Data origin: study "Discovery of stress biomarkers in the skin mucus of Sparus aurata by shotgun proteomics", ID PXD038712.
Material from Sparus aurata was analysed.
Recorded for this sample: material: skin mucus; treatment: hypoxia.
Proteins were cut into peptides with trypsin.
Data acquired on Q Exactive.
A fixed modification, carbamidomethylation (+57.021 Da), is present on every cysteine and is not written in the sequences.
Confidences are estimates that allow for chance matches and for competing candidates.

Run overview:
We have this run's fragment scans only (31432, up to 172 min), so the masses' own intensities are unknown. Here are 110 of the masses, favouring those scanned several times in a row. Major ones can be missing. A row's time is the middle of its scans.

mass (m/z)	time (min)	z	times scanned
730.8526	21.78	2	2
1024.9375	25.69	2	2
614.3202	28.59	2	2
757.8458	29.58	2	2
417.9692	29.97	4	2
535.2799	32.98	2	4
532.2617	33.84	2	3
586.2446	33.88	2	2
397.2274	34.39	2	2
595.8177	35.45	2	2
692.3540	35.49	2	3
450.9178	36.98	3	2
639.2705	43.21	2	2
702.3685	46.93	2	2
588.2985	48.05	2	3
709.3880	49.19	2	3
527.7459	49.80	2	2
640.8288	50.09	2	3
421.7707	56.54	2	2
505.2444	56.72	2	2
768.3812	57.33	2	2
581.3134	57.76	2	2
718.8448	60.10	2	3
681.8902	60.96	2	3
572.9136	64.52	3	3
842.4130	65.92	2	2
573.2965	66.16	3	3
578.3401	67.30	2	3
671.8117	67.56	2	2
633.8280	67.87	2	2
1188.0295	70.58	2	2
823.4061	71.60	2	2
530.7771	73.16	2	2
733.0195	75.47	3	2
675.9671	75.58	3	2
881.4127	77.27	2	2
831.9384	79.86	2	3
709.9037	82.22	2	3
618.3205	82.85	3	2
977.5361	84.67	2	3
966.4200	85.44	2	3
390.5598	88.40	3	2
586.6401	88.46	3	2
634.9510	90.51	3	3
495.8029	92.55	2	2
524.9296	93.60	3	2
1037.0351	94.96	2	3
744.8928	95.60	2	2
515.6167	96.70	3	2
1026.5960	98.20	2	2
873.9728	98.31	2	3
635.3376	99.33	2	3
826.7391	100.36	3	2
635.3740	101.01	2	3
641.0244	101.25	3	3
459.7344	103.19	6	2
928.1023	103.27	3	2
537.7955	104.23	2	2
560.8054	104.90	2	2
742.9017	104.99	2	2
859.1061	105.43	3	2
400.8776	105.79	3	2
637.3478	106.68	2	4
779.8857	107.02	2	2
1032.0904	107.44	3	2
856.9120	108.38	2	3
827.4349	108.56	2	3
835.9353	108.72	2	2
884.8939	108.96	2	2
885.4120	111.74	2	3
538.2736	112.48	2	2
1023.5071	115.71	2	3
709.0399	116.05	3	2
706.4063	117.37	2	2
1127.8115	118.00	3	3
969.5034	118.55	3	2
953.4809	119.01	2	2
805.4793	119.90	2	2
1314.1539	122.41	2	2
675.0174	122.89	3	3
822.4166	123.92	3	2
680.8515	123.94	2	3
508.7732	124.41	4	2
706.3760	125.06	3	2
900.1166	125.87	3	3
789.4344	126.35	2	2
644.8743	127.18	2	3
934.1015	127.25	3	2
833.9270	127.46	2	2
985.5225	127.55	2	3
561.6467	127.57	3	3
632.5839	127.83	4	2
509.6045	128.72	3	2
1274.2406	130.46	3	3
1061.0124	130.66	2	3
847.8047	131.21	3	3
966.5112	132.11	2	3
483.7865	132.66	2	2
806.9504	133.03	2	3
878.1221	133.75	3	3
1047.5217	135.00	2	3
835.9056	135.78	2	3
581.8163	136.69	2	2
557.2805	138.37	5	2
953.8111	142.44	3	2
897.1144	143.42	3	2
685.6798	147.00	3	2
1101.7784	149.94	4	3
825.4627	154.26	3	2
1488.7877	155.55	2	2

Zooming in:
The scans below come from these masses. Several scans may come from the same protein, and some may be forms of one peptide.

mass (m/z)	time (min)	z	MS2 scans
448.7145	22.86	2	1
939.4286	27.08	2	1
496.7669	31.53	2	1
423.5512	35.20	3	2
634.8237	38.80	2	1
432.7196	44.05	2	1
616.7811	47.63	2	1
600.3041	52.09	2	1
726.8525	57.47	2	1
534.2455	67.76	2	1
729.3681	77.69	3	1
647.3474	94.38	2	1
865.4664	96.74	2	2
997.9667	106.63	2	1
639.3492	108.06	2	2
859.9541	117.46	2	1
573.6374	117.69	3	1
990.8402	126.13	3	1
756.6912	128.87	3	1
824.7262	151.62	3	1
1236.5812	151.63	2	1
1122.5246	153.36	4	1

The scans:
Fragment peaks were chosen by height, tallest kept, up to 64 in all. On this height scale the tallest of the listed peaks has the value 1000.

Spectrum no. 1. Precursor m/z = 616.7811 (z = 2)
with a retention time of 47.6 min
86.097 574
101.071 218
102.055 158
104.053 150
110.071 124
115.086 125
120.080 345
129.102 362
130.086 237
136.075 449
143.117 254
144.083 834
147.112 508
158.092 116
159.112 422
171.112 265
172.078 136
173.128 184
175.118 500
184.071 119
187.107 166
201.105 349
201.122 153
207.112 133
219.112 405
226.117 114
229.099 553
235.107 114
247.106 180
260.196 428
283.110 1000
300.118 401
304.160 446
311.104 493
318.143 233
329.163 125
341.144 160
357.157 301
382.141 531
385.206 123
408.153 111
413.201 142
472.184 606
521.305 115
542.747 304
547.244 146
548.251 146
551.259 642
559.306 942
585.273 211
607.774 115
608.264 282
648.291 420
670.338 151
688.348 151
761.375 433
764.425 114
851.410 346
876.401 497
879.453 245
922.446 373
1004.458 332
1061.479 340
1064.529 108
Fragment matches: 147.112 = y1 +K, 260.196 = y2 +I, 559.306 = y5 +PSD, 688.348 = y6 +E, 851.410 = y7 +Y, 922.446 = y8 +A, 311.104 = b2 +M(+15.99)Y, 382.141 = b3 +A, 129.102 = y1-H2O, 130.086 = y1-NH3, 670.338 = y6-H2O, 247.106 = b2-CH4SO, 318.143 = b3-CH4SO, 283.110 = a2, 607.774 = parent-H2O++, 608.264 = parent-NH3++, 300.118 = int. PSD, 413.201 = int. PSDI, 86.097 = Imm-L/I, 102.055 = Imm-E, 104.053 = Imm-M, 136.075 = Imm-Y
Best hit: M(+15.99)YAYEPSDIK
Match probability: 99%
Competing matches: -
Protein: Anterior gradient 2 (AGR2, A0A671U4C8)

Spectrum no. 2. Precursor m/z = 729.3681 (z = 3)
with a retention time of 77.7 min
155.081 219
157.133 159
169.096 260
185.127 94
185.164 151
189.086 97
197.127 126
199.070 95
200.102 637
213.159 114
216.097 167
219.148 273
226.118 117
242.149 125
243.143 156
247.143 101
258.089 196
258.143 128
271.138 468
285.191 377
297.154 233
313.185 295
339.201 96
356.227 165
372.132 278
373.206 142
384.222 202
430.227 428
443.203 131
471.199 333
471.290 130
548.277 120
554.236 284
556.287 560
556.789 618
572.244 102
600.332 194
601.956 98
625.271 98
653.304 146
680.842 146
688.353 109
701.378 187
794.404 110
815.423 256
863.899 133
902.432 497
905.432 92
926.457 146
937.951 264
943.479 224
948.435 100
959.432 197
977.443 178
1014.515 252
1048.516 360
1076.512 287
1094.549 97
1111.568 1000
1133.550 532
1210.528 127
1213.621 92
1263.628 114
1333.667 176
Fragment matches: no ion series assigned
Best hit: no reliable match

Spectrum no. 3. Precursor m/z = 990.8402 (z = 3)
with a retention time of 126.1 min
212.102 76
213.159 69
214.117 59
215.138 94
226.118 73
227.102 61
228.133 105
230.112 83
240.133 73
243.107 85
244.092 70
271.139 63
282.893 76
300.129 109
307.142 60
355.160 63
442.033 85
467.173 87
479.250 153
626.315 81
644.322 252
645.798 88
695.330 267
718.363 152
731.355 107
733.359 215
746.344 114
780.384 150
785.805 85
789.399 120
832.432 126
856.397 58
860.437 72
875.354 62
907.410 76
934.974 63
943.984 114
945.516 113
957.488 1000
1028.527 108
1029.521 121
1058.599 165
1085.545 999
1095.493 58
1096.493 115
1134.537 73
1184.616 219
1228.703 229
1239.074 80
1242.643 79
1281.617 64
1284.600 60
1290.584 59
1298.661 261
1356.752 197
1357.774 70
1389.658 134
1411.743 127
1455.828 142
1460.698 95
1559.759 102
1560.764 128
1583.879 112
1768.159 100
Fragment matches: 718.363 = y7, 789.399 = y8 +A, 860.437 = y9 +A, 957.488 = y10 +P, 479.250 = y10++, 1028.527 = y11 +A, 1085.545 = y12 +G, 1184.616 = y13 +V, 1298.661 = y14 +N, 1411.743 = y15 +L, 644.322 = b6, 1290.584 = b12, 645.798 = b12++, 1389.658 = b13 +V, 695.330 = b13++, 1460.698 = b14 +A, 1559.759 = b15 +V, 780.384 = b15++, 1281.617 = y14-NH3, 626.315 = b6-H2O, 934.974 = b18-NH3++, 212.102 = int. PN, 213.159 = int. VL, 214.117 = int. NV, 226.118 = int. GAP, 228.133 = int. LN, 240.133 = int. APA, 271.139 = int. NVG, 1560.764 = b15 isotope
Best hit: KADSELPNSSFNVAVLNVGAPAAGMNAAVR
Match probability: 90%
Competing matches: -
Protein: ATP-dependent 6-phosphofructokinase (PFKP, A0A671Z1C6)

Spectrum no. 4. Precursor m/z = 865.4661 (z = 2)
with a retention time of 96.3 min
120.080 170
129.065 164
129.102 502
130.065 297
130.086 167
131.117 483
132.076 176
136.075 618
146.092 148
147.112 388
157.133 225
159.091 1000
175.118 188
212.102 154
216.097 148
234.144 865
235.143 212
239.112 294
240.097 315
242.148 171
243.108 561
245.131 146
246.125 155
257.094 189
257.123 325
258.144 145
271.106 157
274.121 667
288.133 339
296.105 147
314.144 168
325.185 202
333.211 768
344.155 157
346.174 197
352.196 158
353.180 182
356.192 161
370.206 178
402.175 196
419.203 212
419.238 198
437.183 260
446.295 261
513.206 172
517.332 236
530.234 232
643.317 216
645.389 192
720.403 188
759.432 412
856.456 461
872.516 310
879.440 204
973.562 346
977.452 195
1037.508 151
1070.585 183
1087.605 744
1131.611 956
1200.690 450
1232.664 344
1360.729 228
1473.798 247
Fragment matches: 147.112 = y1 +K, 234.144 = y2 +S, 333.211 = y3 +V, 446.295 = y4 +I, 517.332 = y5 +A, 645.389 = y6 +Q, 759.432 = y7 +N, 872.516 = y8 +L, 973.562 = y9 +T, 1087.605 = y10 +N, 1200.690 = y11 +L, 288.133 = b2 +WT, 402.175 = b3 +N, 530.234 = b4 +Q, 643.317 = b5 +L, 129.102 = y1-H2O, 130.086 = y1-NH3, 1070.585 = y10-NH3, 513.206 = b4-NH3, 856.456 = parent-H2O++, 216.097 = int. TN, 242.148 = int. QL, 243.108 = int. NQ, 314.144 = int. NQA, 344.155 = int. TNQ, 356.192 = int. NQL, 159.091 = Imm-W
Best hit: WTNQLNTLNQAIVSK
Match probability: 99%
Competing matches: -
Protein: COP9 signalosome complex subunit 2 (COPS2, A0A671TUL0)

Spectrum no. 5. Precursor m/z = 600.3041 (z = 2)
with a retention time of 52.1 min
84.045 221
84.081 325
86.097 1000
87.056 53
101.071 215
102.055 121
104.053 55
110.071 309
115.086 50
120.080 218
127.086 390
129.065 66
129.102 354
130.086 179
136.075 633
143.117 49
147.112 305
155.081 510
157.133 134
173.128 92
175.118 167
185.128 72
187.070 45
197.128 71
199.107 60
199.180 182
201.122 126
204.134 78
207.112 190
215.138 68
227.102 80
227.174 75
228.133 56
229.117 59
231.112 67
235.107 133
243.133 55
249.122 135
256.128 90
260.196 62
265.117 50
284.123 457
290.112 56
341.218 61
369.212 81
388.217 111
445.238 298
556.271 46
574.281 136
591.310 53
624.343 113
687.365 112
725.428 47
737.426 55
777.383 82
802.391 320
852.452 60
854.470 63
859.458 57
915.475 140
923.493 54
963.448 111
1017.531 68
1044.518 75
Fragment matches: 147.112 = y1 +K, 204.134 = y2 +G, 388.217 = y4 +PS, 445.238 = y5 +G, 574.281 = y6 +E, 687.365 = y7 +I, 802.391 = y8 +D, 915.475 = y9 +I, 1044.518 = y10 +E, 155.081 = b2 +GP, 284.123 = b3 +E, 129.102 = y1-H2O, 130.086 = y1-NH3, 556.271 = y6-H2O, 127.086 = a2, 256.128 = a3, 187.070 = int. EG, 199.107 = int. PE-CO, 201.122 = int. ID-CO, 215.138 = int. EI-CO, 227.102 = int. PE, 229.117 = int. ID, 243.133 = int. EI, 84.045 = Imm-E-H2O, 84.081 = Imm-K-NH3, 86.097 = Imm-L/I, 102.055 = Imm-E
Best hit: GPEIDIEGPSGK at M+1
Match probability: 90%
Competing matches: -
Protein: AHNAK nucleoprotein (AHNAK, A0A671VWS5)
Probable co-eluting peptide: EFADLSAYRK/2 at m/z 600.31, with 624.343 = y5, 737.426 = y6, 852.452 = y7, 923.493 = y8

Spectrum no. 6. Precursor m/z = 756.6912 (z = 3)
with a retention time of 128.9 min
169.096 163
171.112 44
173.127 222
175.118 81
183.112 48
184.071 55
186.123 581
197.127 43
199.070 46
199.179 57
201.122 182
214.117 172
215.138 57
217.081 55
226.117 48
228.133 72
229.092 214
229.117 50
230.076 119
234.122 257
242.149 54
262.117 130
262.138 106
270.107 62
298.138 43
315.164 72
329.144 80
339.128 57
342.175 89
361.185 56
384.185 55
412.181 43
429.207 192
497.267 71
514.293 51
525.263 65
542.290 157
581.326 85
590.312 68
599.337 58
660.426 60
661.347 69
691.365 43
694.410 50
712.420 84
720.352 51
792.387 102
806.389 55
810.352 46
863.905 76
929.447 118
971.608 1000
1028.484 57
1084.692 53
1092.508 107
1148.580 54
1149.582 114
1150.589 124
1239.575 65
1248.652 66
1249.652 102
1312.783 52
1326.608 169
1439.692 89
Fragment matches: 262.138 = y2 +DK, 590.312 = y6, 661.347 = y7 +A, 792.387 = y8 +M, 929.447 = y9 +H, 1092.508 = y10 +Y, 1239.575 = y11 +F, 1326.608 = y12 +S, 1439.692 = y13 +L, 720.352 = y13++, 806.389 = y15++ +TA, 863.905 = y16++ +D, 214.117 = b2 +NV, 186.123 = a2, 329.144 = int. VND
Best hit: NVNDVDTALSFYHMAGASIDK
Match probability: 99%
Competing matches: -
Protein: Calcium uptake protein 1, mitochondrial (MICU1, A0A671YSS3)

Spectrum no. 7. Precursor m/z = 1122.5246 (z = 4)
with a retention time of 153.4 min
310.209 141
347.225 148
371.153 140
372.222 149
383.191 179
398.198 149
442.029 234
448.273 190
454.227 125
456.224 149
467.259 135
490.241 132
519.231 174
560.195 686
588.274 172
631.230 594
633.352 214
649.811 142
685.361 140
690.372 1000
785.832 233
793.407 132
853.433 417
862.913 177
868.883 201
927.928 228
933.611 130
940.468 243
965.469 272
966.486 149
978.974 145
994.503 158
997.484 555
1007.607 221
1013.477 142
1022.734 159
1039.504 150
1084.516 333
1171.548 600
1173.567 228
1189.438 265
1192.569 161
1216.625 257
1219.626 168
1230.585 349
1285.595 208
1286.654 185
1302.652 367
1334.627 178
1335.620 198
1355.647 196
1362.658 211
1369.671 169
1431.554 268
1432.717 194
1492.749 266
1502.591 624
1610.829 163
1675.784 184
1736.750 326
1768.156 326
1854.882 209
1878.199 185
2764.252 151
Fragment matches: no ion series assigned
Best hit: no peptide assigned

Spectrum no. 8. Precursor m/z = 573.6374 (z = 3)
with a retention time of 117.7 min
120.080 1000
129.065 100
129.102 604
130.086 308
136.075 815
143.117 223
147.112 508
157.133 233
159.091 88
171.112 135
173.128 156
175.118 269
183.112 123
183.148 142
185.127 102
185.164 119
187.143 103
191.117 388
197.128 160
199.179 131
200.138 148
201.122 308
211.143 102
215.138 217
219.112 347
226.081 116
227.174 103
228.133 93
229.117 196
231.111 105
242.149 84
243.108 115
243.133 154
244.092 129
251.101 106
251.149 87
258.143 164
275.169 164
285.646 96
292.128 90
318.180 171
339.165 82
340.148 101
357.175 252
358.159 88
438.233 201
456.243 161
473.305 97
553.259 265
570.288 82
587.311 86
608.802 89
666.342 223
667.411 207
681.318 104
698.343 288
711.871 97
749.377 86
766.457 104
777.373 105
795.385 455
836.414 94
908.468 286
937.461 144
Fragment matches: 147.112 = y1 +K, 275.169 = y2 +Q, 438.233 = y3 +Y, 553.259 = y4 +D, 666.342 = y5 +L, 795.385 = y6 +E, 908.468 = y7 +L, 229.117 = b2 +ID, 357.175 = b3 +Q, 456.243 = b4 +V, 570.288 = b5 +N, 698.343 = b6 +Q, 129.102 = y1-H2O, 130.086 = y1-NH3, 258.143 = y2-NH3, 777.373 = y6-H2O, 339.165 = b3-H2O, 340.148 = b3-NH3, 681.318 = b6-NH3, 201.122 = a2, 199.179 = int. LL-CO, 200.138 = int. QV-CO, 215.138 = int. LE-CO, 227.174 = int. LL, 228.133 = int. QV, 242.149 = int. QL, 243.108 = int. NQ, 243.133 = int. LE, 244.092 = int. DQ, 292.128 = int. YQ, 358.159 = int. ELD, 136.075 = Imm-Y
Best hit: IDQVNQLLELDYQK
Match probability: 99%
Competing matches: -
Protein: COP9 signalosome complex subunit 2 (COPS2, A0A671TUL0)

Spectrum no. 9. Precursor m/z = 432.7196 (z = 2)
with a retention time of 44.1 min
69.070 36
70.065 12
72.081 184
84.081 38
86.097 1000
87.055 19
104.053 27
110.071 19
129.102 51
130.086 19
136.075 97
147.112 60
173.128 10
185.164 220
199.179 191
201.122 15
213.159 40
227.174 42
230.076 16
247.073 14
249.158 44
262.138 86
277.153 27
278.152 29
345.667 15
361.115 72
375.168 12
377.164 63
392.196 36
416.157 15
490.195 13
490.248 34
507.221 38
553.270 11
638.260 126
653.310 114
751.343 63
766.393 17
Fragment matches: 147.112 = y1 +K, 278.152 = y2 +M, 392.196 = y3 +N, 507.221 = y4 +D, 638.260 = y5 +M, 751.343 = y6 +L, 227.174 = b2 +IL, 129.102 = y1-H2O, 130.086 = y1-NH3, 375.168 = y3-NH3, 490.195 = y4-NH3, 199.179 = a2, 230.076 = int. DN, 247.073 = int. MD, 361.115 = int. MDN, 84.081 = Imm-K-NH3, 86.097 = Imm-L/I, 87.055 = Imm-N, 104.053 = Imm-M
Best hit: ILMDNMK
Match probability: 99%
Competing matches: -
Protein: Anterior gradient 2 (AGR2, A0A671U4C8)
Probable co-eluting peptide: VIYLDDK/2 at m/z 433.24, with 213.159 = b2, 262.138 = y2, 377.164 = y3, 490.248 = y4, 653.310 = y5, 766.393 = y6

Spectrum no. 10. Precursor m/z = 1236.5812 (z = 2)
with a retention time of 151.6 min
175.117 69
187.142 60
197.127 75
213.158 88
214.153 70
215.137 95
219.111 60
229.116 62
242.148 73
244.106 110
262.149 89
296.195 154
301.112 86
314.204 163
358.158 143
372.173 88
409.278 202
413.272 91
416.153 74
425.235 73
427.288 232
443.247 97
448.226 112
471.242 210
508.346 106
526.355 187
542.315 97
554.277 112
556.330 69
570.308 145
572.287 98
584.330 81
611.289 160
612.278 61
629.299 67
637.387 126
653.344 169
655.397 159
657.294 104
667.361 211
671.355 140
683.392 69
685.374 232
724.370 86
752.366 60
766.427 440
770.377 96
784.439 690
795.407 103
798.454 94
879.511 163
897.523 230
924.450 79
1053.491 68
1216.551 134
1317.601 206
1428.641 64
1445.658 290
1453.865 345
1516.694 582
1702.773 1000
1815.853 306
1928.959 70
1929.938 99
Fragment matches: 175.117 = y1 +R, 262.149 = y2 +S, 448.226 = y3 +W, 611.289 = y4 +Y, 724.370 = y5 +L, 795.407 = y6 +A, 924.450 = y7 +E, 1053.491 = y8 +E, 1216.551 = y9 +Y, 1317.601 = y10 +T, 1445.658 = y11 +Q, 1516.694 = y12 +A, 1702.773 = y13 +W, 1815.853 = y14 +I, 244.106 = b2 +GW, 416.153 = b4 +GD, 657.294 = b6 +QL, 770.377 = b7 +I, 1428.641 = y11-NH3, 752.366 = b7-H2O, 629.299 = a6, 301.112 = int. GDQ
Best hit: GWGDQLIWAQTYEEALYWSR
Match probability: 99%
Competing matches: -
Protein: Anterior gradient 2 (AGR2, A0A671U4C8)

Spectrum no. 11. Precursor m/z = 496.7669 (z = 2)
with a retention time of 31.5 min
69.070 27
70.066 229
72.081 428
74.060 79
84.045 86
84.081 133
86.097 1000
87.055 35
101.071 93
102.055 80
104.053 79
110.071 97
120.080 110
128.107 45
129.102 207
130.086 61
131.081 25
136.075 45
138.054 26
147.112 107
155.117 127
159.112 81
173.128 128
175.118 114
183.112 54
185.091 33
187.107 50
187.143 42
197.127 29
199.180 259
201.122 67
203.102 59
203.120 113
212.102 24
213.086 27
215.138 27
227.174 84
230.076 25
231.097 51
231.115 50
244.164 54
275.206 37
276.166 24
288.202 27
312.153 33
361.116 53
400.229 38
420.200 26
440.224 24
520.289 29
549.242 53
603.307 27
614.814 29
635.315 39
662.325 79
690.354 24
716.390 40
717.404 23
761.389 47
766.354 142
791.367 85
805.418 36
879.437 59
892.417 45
Relative to scan 9, the neutral mass is about 128.09 Da heavier. Recurring here: that scan's b2 and y1. Moved by the same mass: scan 9's y3 to 520.289 (y4 here), y4 to 635.315 (y5 here), y5 to 766.354 (y6 here), y6 to 879.437 (y7 here).
Fragment matches: 147.112 = y1 +K, 275.206 = y2 +K, 520.289 = y4 +NM, 635.315 = y5 +D, 766.354 = y6 +M, 879.437 = y7 +L, 440.224 = y7++, 227.174 = b2 +IL, 129.102 = y1-H2O, 130.086 = y1-NH3, 199.180 = a2, 361.116 = int. MDN, 84.081 = Imm-K-NH3, 86.097 = Imm-L/I, 87.055 = Imm-N, 104.053 = Imm-M
Best hit: ILMDNMKK
Match probability: 99%
Competing matches: -
Protein: Anterior gradient 2 (AGR2, A0A671U4C8)

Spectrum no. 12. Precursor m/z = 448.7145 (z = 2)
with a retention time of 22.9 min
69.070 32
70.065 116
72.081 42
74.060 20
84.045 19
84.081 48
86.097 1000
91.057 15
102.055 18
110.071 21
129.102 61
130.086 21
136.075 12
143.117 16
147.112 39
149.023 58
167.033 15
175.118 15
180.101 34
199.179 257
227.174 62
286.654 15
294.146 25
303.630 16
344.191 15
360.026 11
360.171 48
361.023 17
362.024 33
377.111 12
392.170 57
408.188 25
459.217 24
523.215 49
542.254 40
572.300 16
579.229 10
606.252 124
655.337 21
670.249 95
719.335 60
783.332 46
Against scan 9, the neutral mass is about 31.99 Da heavier. The peaks in common include scan 9's b2 and y1. Shifted by that mass: that scan's y5 to 670.249, y6 to 783.332.
Fragment matches: 147.112 = y1 +K, 294.146 = y2 +M(+15.99), 408.188 = y3 +N, 523.215 = y4 +D, 670.249 = y5 +M(+15.99), 783.332 = y6 +L, 392.170 = y6++, 227.174 = b2 +IL, 129.102 = y1-H2O, 130.086 = y1-NH3, 344.191 = y3-CH4SO, 459.217 = y4-CH4SO, 606.252 = y5-CH4SO, 719.335 = y6-CH4SO, 360.171 = y6-CH4SO++, 199.179 = a2, 377.111 = int. M(+15.99)DN, 84.081 = Imm-K-NH3, 86.097 = Imm-L/I
Best hit: ILM(+15.99)DNM(+15.99)K
Match probability: 99%
Competing matches: -
Protein: Anterior gradient 2 (AGR2, A0A671U4C8)

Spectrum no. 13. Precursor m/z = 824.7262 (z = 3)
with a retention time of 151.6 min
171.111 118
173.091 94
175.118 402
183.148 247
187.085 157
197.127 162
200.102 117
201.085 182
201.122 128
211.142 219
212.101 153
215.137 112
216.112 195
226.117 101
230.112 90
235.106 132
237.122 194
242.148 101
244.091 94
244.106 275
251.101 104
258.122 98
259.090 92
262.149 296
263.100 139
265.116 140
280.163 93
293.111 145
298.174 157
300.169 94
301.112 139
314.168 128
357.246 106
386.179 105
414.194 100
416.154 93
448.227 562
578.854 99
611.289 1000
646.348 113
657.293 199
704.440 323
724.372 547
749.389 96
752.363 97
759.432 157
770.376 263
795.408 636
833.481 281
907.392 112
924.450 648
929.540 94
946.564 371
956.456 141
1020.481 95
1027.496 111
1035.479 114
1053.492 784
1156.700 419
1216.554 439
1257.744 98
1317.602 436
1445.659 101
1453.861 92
The same neutral mass as scan 10, at another charge and at about the same time. Shared peaks include scan 10's y4, y5, y6, y7, y8, y9, y10 and y11.
Fragment matches: 175.118 = y1 +R, 262.149 = y2 +S, 448.227 = y3 +W, 611.289 = y4 +Y, 724.372 = y5 +L, 795.408 = y6 +A, 924.450 = y7 +E, 1053.492 = y8 +E, 1216.554 = y9 +Y, 1317.602 = y10 +T, 1445.659 = y11 +Q, 244.106 = b2 +GW, 416.154 = b4 +GD, 657.293 = b6 +QL, 770.376 = b7 +I, 956.456 = b8 +W, 1027.496 = b9 +A, 1035.479 = y8-H2O, 1020.481 = y16-NH3++, 752.363 = b7-H2O, 216.112 = a2, 200.102 = int. AQ, 212.101 = int. QT-H2O, 230.112 = int. QT, 237.122 = int. TY-CO, 242.148 = int. QL, 244.091 = int. DQ, 258.122 = int. WA, 259.090 = int. EE, 265.116 = int. TY, 293.111 = int. YE, 300.169 = int. IW, 301.112 = int. GDQ, 386.179 = int. WAQ, 414.194 = int. GDQL
Best hit: GWGDQLIWAQTYEEALYWSR
Match probability: 99%
Competing matches: -
Protein: Anterior gradient 2 (AGR2, A0A671U4C8)
Probable co-eluting peptide: AELATEEYLPVTPILEGFVILR/3 at m/z 825.13, with 201.085 = b2, 314.168 = b3, 704.440 = y6, 833.481 = y7, 907.392 = b8, 946.564 = y8, 1156.700 = y10, 1257.744 = y11, 1453.861 = y13

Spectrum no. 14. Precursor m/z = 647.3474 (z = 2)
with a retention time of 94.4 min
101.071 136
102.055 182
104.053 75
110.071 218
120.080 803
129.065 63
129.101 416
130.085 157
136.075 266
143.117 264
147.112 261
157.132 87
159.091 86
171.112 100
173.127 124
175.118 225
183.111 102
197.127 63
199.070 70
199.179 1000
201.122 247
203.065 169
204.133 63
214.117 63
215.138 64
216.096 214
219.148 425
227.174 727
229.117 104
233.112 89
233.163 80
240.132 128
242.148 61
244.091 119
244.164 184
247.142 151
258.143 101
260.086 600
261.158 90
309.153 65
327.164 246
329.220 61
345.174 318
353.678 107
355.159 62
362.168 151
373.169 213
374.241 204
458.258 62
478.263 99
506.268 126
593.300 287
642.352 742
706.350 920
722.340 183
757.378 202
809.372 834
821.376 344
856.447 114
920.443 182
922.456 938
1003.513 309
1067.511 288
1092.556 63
Fragment matches: 175.118 = y1 +R, 706.350 = y6, 353.678 = y6++, 821.376 = y7 +D, 920.443 = y8 +V, 1067.511 = y9 +F, 227.174 = b2 +II, 374.241 = b3 +F, 642.352 = y6-CH4SO, 757.378 = y7-CH4SO, 856.447 = y8-CH4SO, 1003.513 = y9-CH4SO, 199.179 = a2, 362.168 = int. FVD, 104.053 = Imm-M, 120.080 = Imm-F
Best hit: IIFVDPSM(+15.99)TVR
Match probability: 98%
Competing matches: -
Protein: Anterior gradient 2 (AGR2, A0A671U4C8)

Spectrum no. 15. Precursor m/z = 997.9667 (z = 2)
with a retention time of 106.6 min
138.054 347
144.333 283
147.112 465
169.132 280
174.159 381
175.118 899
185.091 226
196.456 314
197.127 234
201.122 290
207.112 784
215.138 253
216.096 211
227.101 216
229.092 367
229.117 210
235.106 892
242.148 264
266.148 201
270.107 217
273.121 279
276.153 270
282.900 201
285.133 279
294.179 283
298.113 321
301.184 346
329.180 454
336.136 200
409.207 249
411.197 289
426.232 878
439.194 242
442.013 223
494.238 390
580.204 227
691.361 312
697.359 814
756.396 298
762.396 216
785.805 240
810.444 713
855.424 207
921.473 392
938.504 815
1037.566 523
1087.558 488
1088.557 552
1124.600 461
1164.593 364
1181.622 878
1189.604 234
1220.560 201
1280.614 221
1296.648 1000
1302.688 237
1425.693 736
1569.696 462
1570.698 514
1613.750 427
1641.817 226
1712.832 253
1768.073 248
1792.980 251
Fragment matches: 329.180 = y3 +PVN, 426.232 = y4 +P, 697.359 = y6 +RD, 810.444 = y7 +I, 938.504 = y8 +Q, 1037.566 = y9 +V, 1124.600 = y10 +S, 1181.622 = y11 +G, 1296.648 = y12 +D, 1425.693 = y13 +E, 1613.750 = y15 +GM, 235.106 = b2 +AY, 439.194 = b4 +FG, 1569.696 = b14, 409.207 = y4-NH3, 921.473 = y8-NH3, 1164.593 = y11-NH3, 207.112 = a2, 169.132 = int. PV-CO, 197.127 = int. PV, 242.148 = int. QI, 294.179 = int. PPV, 336.136 = int. FGM, 1570.698 = b14 isotope
Best hit: AYFGMEDGSVQIRDPPVN
Match probability: 99%
Competing matches: -
Protein: Ribose-5-phosphate isomerase (RPIA, A0A671Y390)

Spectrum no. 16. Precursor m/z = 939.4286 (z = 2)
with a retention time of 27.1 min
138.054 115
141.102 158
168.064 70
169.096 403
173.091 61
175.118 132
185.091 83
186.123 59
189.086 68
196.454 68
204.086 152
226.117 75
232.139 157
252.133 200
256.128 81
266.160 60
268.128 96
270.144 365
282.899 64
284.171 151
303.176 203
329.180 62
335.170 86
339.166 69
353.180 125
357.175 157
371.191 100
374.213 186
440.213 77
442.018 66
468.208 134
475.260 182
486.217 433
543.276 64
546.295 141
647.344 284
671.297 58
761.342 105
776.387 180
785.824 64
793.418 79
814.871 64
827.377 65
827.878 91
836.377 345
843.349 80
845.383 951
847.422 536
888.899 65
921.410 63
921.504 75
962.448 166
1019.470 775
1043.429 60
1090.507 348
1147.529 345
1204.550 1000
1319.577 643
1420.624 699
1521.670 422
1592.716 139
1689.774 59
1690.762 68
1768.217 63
Fragment matches: 175.118 = y1 +R, 232.139 = y2 +G, 303.176 = y3 +A, 374.213 = y4 +A, 475.260 = y5 +T, 546.295 = y6 +A, 647.344 = y7 +T, 776.387 = y8 +E, 847.422 = y9 +A, 962.448 = y10 +D, 1019.470 = y11 +G, 1090.507 = y12 +A, 1147.529 = y13 +G, 1204.550 = y14 +G, 1319.577 = y15 +D, 1420.624 = y16 +T, 1521.670 = y17 +T, 761.342 = y17++, 1592.716 = y18 +A, 845.383 = y19++ +P, 888.899 = y20++ +S, 189.086 = b2 +TS, 357.175 = b4 +PA, 836.377 = y19-H2O++, 268.128 = b3-H2O, 339.166 = b4-H2O, 440.213 = b5-H2O, 329.180 = a4, 141.102 = int. PA-CO, 169.096 = int. PA, 173.091 = int. AT, 185.091 = int. SP, 252.133 = int. PAT-H2O, 256.128 = int. SPA, 270.144 = int. PAT, 371.191 = int. PATT, 486.217 = int. PATTD
Best hit: TSPATTDGGAGDAETATAAGR
Match probability: 99%
Competing matches: -
Protein: Apoptotic chromatin condensation inducer 1b (acin1b, A0A671UR52)

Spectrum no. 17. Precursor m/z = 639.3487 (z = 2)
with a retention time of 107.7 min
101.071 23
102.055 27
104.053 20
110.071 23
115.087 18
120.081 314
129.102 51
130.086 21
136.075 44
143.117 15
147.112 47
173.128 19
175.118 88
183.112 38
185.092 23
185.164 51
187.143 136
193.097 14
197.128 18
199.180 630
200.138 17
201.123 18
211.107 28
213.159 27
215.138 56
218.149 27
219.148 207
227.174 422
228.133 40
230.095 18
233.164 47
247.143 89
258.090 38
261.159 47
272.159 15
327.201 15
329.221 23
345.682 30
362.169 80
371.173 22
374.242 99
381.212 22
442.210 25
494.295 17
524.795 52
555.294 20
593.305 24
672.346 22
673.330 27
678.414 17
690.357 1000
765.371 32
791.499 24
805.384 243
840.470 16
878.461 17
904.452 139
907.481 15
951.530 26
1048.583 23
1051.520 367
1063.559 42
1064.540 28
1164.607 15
Compared with scan 14, this peptide measures about 16.00 Da lighter. The peaks in common include that scan's b2, b3 and y1. Shifted by that mass, divided by the ion's charge: that scan's y6 to 690.357, y6++ to 345.682, y7 to 805.384, y8 to 904.452, y9 to 1051.520.
Fragment matches: 175.118 = y1 +R, 593.305 = y5, 690.357 = y6 +P, 345.682 = y6++, 805.384 = y7 +D, 904.452 = y8 +V, 1051.520 = y9 +F, 1164.607 = y10 +I, 227.174 = b2 +II, 374.242 = b3 +F, 672.346 = y6-H2O, 673.330 = y6-NH3, 199.180 = a2, 173.128 = int. TV-CO, 183.112 = int. TV-H2O, 185.092 = int. PS, 201.123 = int. TV, 219.148 = int. FV-CO, 233.164 = int. IF-CO, 247.143 = int. FV, 261.159 = int. IF, 362.169 = int. FVD, 104.053 = Imm-M, 120.081 = Imm-F
Best hit: IIFVDPSMTVR
Match probability: 99%
Competing matches: -
Protein: Anterior gradient 2 (AGR2, A0A671U4C8)

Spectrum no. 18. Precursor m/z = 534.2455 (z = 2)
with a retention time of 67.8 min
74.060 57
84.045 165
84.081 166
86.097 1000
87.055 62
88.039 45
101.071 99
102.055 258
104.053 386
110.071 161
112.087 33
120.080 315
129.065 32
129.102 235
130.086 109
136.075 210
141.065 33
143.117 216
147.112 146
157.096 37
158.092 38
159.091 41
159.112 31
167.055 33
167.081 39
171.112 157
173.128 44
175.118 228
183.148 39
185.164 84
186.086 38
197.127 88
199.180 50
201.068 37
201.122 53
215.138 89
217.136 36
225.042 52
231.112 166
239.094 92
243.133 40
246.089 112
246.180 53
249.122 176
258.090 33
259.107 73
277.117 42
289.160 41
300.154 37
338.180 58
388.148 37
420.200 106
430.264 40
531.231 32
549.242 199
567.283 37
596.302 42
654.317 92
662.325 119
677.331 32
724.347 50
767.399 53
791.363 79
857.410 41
Fragment matches: 175.118 = y1 +R, 289.160 = y2 +N, 420.200 = y3 +M, 549.242 = y4 +E, 662.325 = y5 +I, 791.363 = y6 +E, 277.117 = b2 +EF, 158.092 = y1-NH3, 531.231 = y4-H2O, 259.107 = b2-H2O, 388.148 = b3-H2O, 102.055 = a1, 249.122 = a2, 215.138 = int. EI-CO, 243.133 = int. EI, 246.089 = int. MN, 84.045 = Imm-E-H2O, 86.097 = Imm-L/I, 87.055 = Imm-N, 104.053 = Imm-M, 112.087 = Imm-R-NH3, 120.080 = Imm-F
Best hit: EFEIEMNR
Match probability: 99%
Competing matches: -
Protein: Upstream binding transcription factor (ubtf, A0A671YQW0)
Probable co-eluting peptide: GLEISGTFSR/2 at m/z 533.78, with 171.112 = b2, 300.154 = b3, 567.283 = y5, 654.317 = y6, 767.399 = y7

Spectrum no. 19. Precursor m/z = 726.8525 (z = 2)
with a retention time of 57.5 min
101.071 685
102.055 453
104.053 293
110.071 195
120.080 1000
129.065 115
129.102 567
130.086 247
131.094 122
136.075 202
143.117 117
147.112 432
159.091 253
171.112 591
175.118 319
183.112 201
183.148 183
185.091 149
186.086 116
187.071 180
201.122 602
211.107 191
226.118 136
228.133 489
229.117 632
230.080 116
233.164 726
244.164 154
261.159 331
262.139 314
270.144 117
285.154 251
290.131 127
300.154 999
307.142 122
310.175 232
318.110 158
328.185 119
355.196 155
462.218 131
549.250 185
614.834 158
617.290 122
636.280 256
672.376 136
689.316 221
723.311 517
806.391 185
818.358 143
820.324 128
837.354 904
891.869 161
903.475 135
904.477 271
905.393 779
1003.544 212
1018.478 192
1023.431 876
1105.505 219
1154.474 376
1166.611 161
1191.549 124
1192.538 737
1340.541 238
Fragment matches: 175.118 = y1 +R, 689.316 = y5, 818.358 = y6 +E, 905.393 = y7 +S, 1018.478 = y8 +L, 1105.505 = y9 +S, 1192.538 = y10 +S, 261.159 = b2 +FL, 233.164 = a2, 101.071 = Imm-Q, 102.055 = Imm-E, 120.080 = Imm-F
Best hit: FLSSLSEEEQQR
Match probability: 99%
Competing matches: -
Protein: Upstream binding transcription factor (ubtf, A0A671YQW0)

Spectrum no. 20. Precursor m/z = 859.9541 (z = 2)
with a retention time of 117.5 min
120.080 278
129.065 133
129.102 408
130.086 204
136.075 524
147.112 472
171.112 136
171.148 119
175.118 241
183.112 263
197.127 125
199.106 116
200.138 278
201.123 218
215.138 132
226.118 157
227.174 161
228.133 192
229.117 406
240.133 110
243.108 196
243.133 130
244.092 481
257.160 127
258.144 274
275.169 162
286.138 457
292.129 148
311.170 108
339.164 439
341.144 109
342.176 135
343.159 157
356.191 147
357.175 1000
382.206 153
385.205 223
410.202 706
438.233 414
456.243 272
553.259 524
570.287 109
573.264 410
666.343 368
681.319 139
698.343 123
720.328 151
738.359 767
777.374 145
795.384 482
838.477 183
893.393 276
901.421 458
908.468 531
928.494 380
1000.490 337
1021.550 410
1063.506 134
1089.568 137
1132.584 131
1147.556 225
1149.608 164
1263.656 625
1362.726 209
The same neutral mass as scan 8, at another charge and at about the same time. The peaks in common include scan 8's b6, y1, y2, y3, y4, y5, y6 and y7.
Fragment matches: 147.112 = y1 +K, 275.169 = y2 +Q, 438.233 = y3 +Y, 553.259 = y4 +D, 666.343 = y5 +L, 795.384 = y6 +E, 908.468 = y7 +L, 1021.550 = y8 +L, 1149.608 = y9 +Q, 1263.656 = y10 +N, 1362.726 = y11 +V, 229.117 = b2 +ID, 357.175 = b3 +Q, 456.243 = b4 +V, 570.287 = b5 +N, 698.343 = b6 +Q, 129.102 = y1-H2O, 130.086 = y1-NH3, 257.160 = y2-H2O, 258.144 = y2-NH3, 777.374 = y6-H2O, 1132.584 = y9-NH3, 339.164 = b3-H2O, 681.319 = b6-NH3, 201.123 = a2, 200.138 = int. QV-CO, 215.138 = int. LE-CO, 227.174 = int. LL, 228.133 = int. QV, 243.108 = int. NQ, 243.133 = int. LE, 244.092 = int. DQ, 292.129 = int. YQ, 342.176 = int. QVN, 343.159 = int. DQV, 356.191 = int. NQL, 136.075 = Imm-Y
Best hit: IDQVNQLLELDYQK
Match probability: 99%
Competing matches: -
Protein: COP9 signalosome complex subunit 2 (COPS2, A0A671TUL0)

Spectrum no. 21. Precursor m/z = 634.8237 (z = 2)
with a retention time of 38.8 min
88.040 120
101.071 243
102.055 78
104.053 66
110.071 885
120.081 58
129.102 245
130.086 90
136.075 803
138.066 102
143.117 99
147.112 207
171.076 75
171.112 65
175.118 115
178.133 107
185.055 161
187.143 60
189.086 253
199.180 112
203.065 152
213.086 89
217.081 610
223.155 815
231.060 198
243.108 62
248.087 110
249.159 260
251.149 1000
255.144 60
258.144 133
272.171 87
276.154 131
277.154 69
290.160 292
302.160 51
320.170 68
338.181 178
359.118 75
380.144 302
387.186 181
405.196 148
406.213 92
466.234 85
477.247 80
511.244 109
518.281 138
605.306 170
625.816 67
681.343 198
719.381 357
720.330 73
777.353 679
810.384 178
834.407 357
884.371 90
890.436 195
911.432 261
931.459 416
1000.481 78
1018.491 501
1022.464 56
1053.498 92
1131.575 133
Fragment matches: 175.118 = y1 +R, 272.171 = y2 +P, 719.381 = y6, 834.407 = y7 +D, 931.459 = y8 +P, 466.234 = y8++, 1018.491 = y9 +S, 1131.575 = y10 +L, 251.149 = b2 +HL, 338.181 = b3 +S, 255.144 = y2-NH3, 1000.481 = y9-H2O, 320.170 = b3-H2O, 223.155 = a2, 625.816 = parent-H2O++, 213.086 = int. PD, 88.040 = Imm-D, 101.071 = Imm-Q, 110.071 = Imm-H, 136.075 = Imm-Y
Best hit: HLSPDGQYVPR
Match probability: 99%
Competing matches: -
Protein: Anterior gradient 2 (AGR2, A0A671U4C8)
Probable co-eluting peptide: DDQTEYIEEK/2 at m/z 635.28, with 147.112 = y1, 231.060 = b2, 276.154 = y2, 359.118 = b3, 405.196 = y3, 518.281 = y4, 681.343 = y5, 810.384 = y6, 911.432 = y7

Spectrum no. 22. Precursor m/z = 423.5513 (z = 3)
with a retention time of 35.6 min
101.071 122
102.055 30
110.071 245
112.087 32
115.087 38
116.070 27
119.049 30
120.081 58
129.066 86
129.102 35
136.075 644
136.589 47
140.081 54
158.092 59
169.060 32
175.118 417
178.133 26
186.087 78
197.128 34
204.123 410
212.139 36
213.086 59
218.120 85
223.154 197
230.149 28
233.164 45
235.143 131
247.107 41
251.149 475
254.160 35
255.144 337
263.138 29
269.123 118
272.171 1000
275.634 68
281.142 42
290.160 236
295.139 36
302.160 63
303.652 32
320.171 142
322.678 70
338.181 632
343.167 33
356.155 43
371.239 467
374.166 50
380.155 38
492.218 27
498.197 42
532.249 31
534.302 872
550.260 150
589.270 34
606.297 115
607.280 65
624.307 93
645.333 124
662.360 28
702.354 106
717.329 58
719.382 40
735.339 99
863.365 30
The same neutral mass as scan 21, in a different charge state, but 3 min earlier. Shared peaks include that scan's b2, b3, y1, y2 and y6.
Fragment matches: 175.118 = y1 +R, 272.171 = y2 +P, 136.589 = y2++, 371.239 = y3 +V, 534.302 = y4 +Y, 662.360 = y5 +Q, 719.382 = y6 +G, 251.149 = b2 +HL, 338.181 = b3 +S, 218.120 = b4++ +P, 550.260 = b5 +D, 275.634 = b5++, 607.280 = b6 +G, 735.339 = b7 +Q, 158.092 = y1-NH3, 254.160 = y2-H2O, 255.144 = y2-NH3, 645.333 = y5-NH3, 702.354 = y6-NH3, 320.171 = b3-H2O, 532.249 = b5-H2O, 589.270 = b6-H2O, 295.139 = b6-H2O++, 717.329 = b7-H2O, 223.154 = a2, 186.087 = int. GQ, 197.128 = int. VP, 213.086 = int. PD, 235.143 = int. YV-CO, 263.138 = int. YV, 101.071 = Imm-Q, 110.071 = Imm-H, 112.087 = Imm-R-NH3, 136.075 = Imm-Y
Best hit: HLSPDGQYVPR
Match probability: 99%
Competing matches: -
Protein: Anterior gradient 2 (AGR2, A0A671U4C8)

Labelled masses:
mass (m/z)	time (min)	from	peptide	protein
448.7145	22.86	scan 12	ILM(+15.99)DNM(+15.99)K	AGR2
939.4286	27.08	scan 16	TSPATTDGGAGDAETATAAGR	acin1b
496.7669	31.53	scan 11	ILMDNMKK	AGR2
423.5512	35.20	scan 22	HLSPDGQYVPR	AGR2
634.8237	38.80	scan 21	HLSPDGQYVPR	AGR2
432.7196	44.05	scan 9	ILMDNMK	AGR2
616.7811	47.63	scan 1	M(+15.99)YAYEPSDIK	AGR2
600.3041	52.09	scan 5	GPEIDIEGPSGK at M+1	AHNAK
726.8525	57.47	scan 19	FLSSLSEEEQQR	ubtf
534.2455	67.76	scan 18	EFEIEMNR	ubtf
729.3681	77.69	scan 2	unlabelled	-
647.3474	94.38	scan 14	IIFVDPSM(+15.99)TVR	AGR2
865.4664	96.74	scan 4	WTNQLNTLNQAIVSK	COPS2
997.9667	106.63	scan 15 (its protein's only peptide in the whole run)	AYFGMEDGSVQIRDPPVN	RPIA (rests on one peptide)
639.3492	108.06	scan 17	IIFVDPSMTVR	AGR2
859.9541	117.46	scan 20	IDQVNQLLELDYQK	COPS2
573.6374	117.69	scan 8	IDQVNQLLELDYQK	COPS2
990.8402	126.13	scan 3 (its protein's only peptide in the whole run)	KADSELPNSSFNVAVLNVGAPAAGMNAAVR	PFKP (rests on one peptide)
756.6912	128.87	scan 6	NVNDVDTALSFYHMAGASIDK	MICU1
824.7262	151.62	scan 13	GWGDQLIWAQTYEEALYWSR	AGR2
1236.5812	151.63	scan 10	GWGDQLIWAQTYEEALYWSR	AGR2
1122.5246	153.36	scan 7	unlabelled	-

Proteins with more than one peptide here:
- Scans 1, 9, 10, 11, 12, 13, 14, 17, 21 and 22: 6 peptides of Anterior gradient 2 (AGR2, A0A671U4C8). These scans cover residues 60-79, 131-152 and 163-180 of its 189 residues.
- Scans 4, 8 and 20: 2 peptides of COP9 signalosome complex subunit 2 (COPS2, A0A671TUL0). These scans cover residues 408-421 and 433-447 of its 449 residues.
- Scans 18 and 19: 2 peptides of Upstream binding transcription factor (ubtf, A0A671YQW0). These scans cover residues 347-366 of its 739 residues.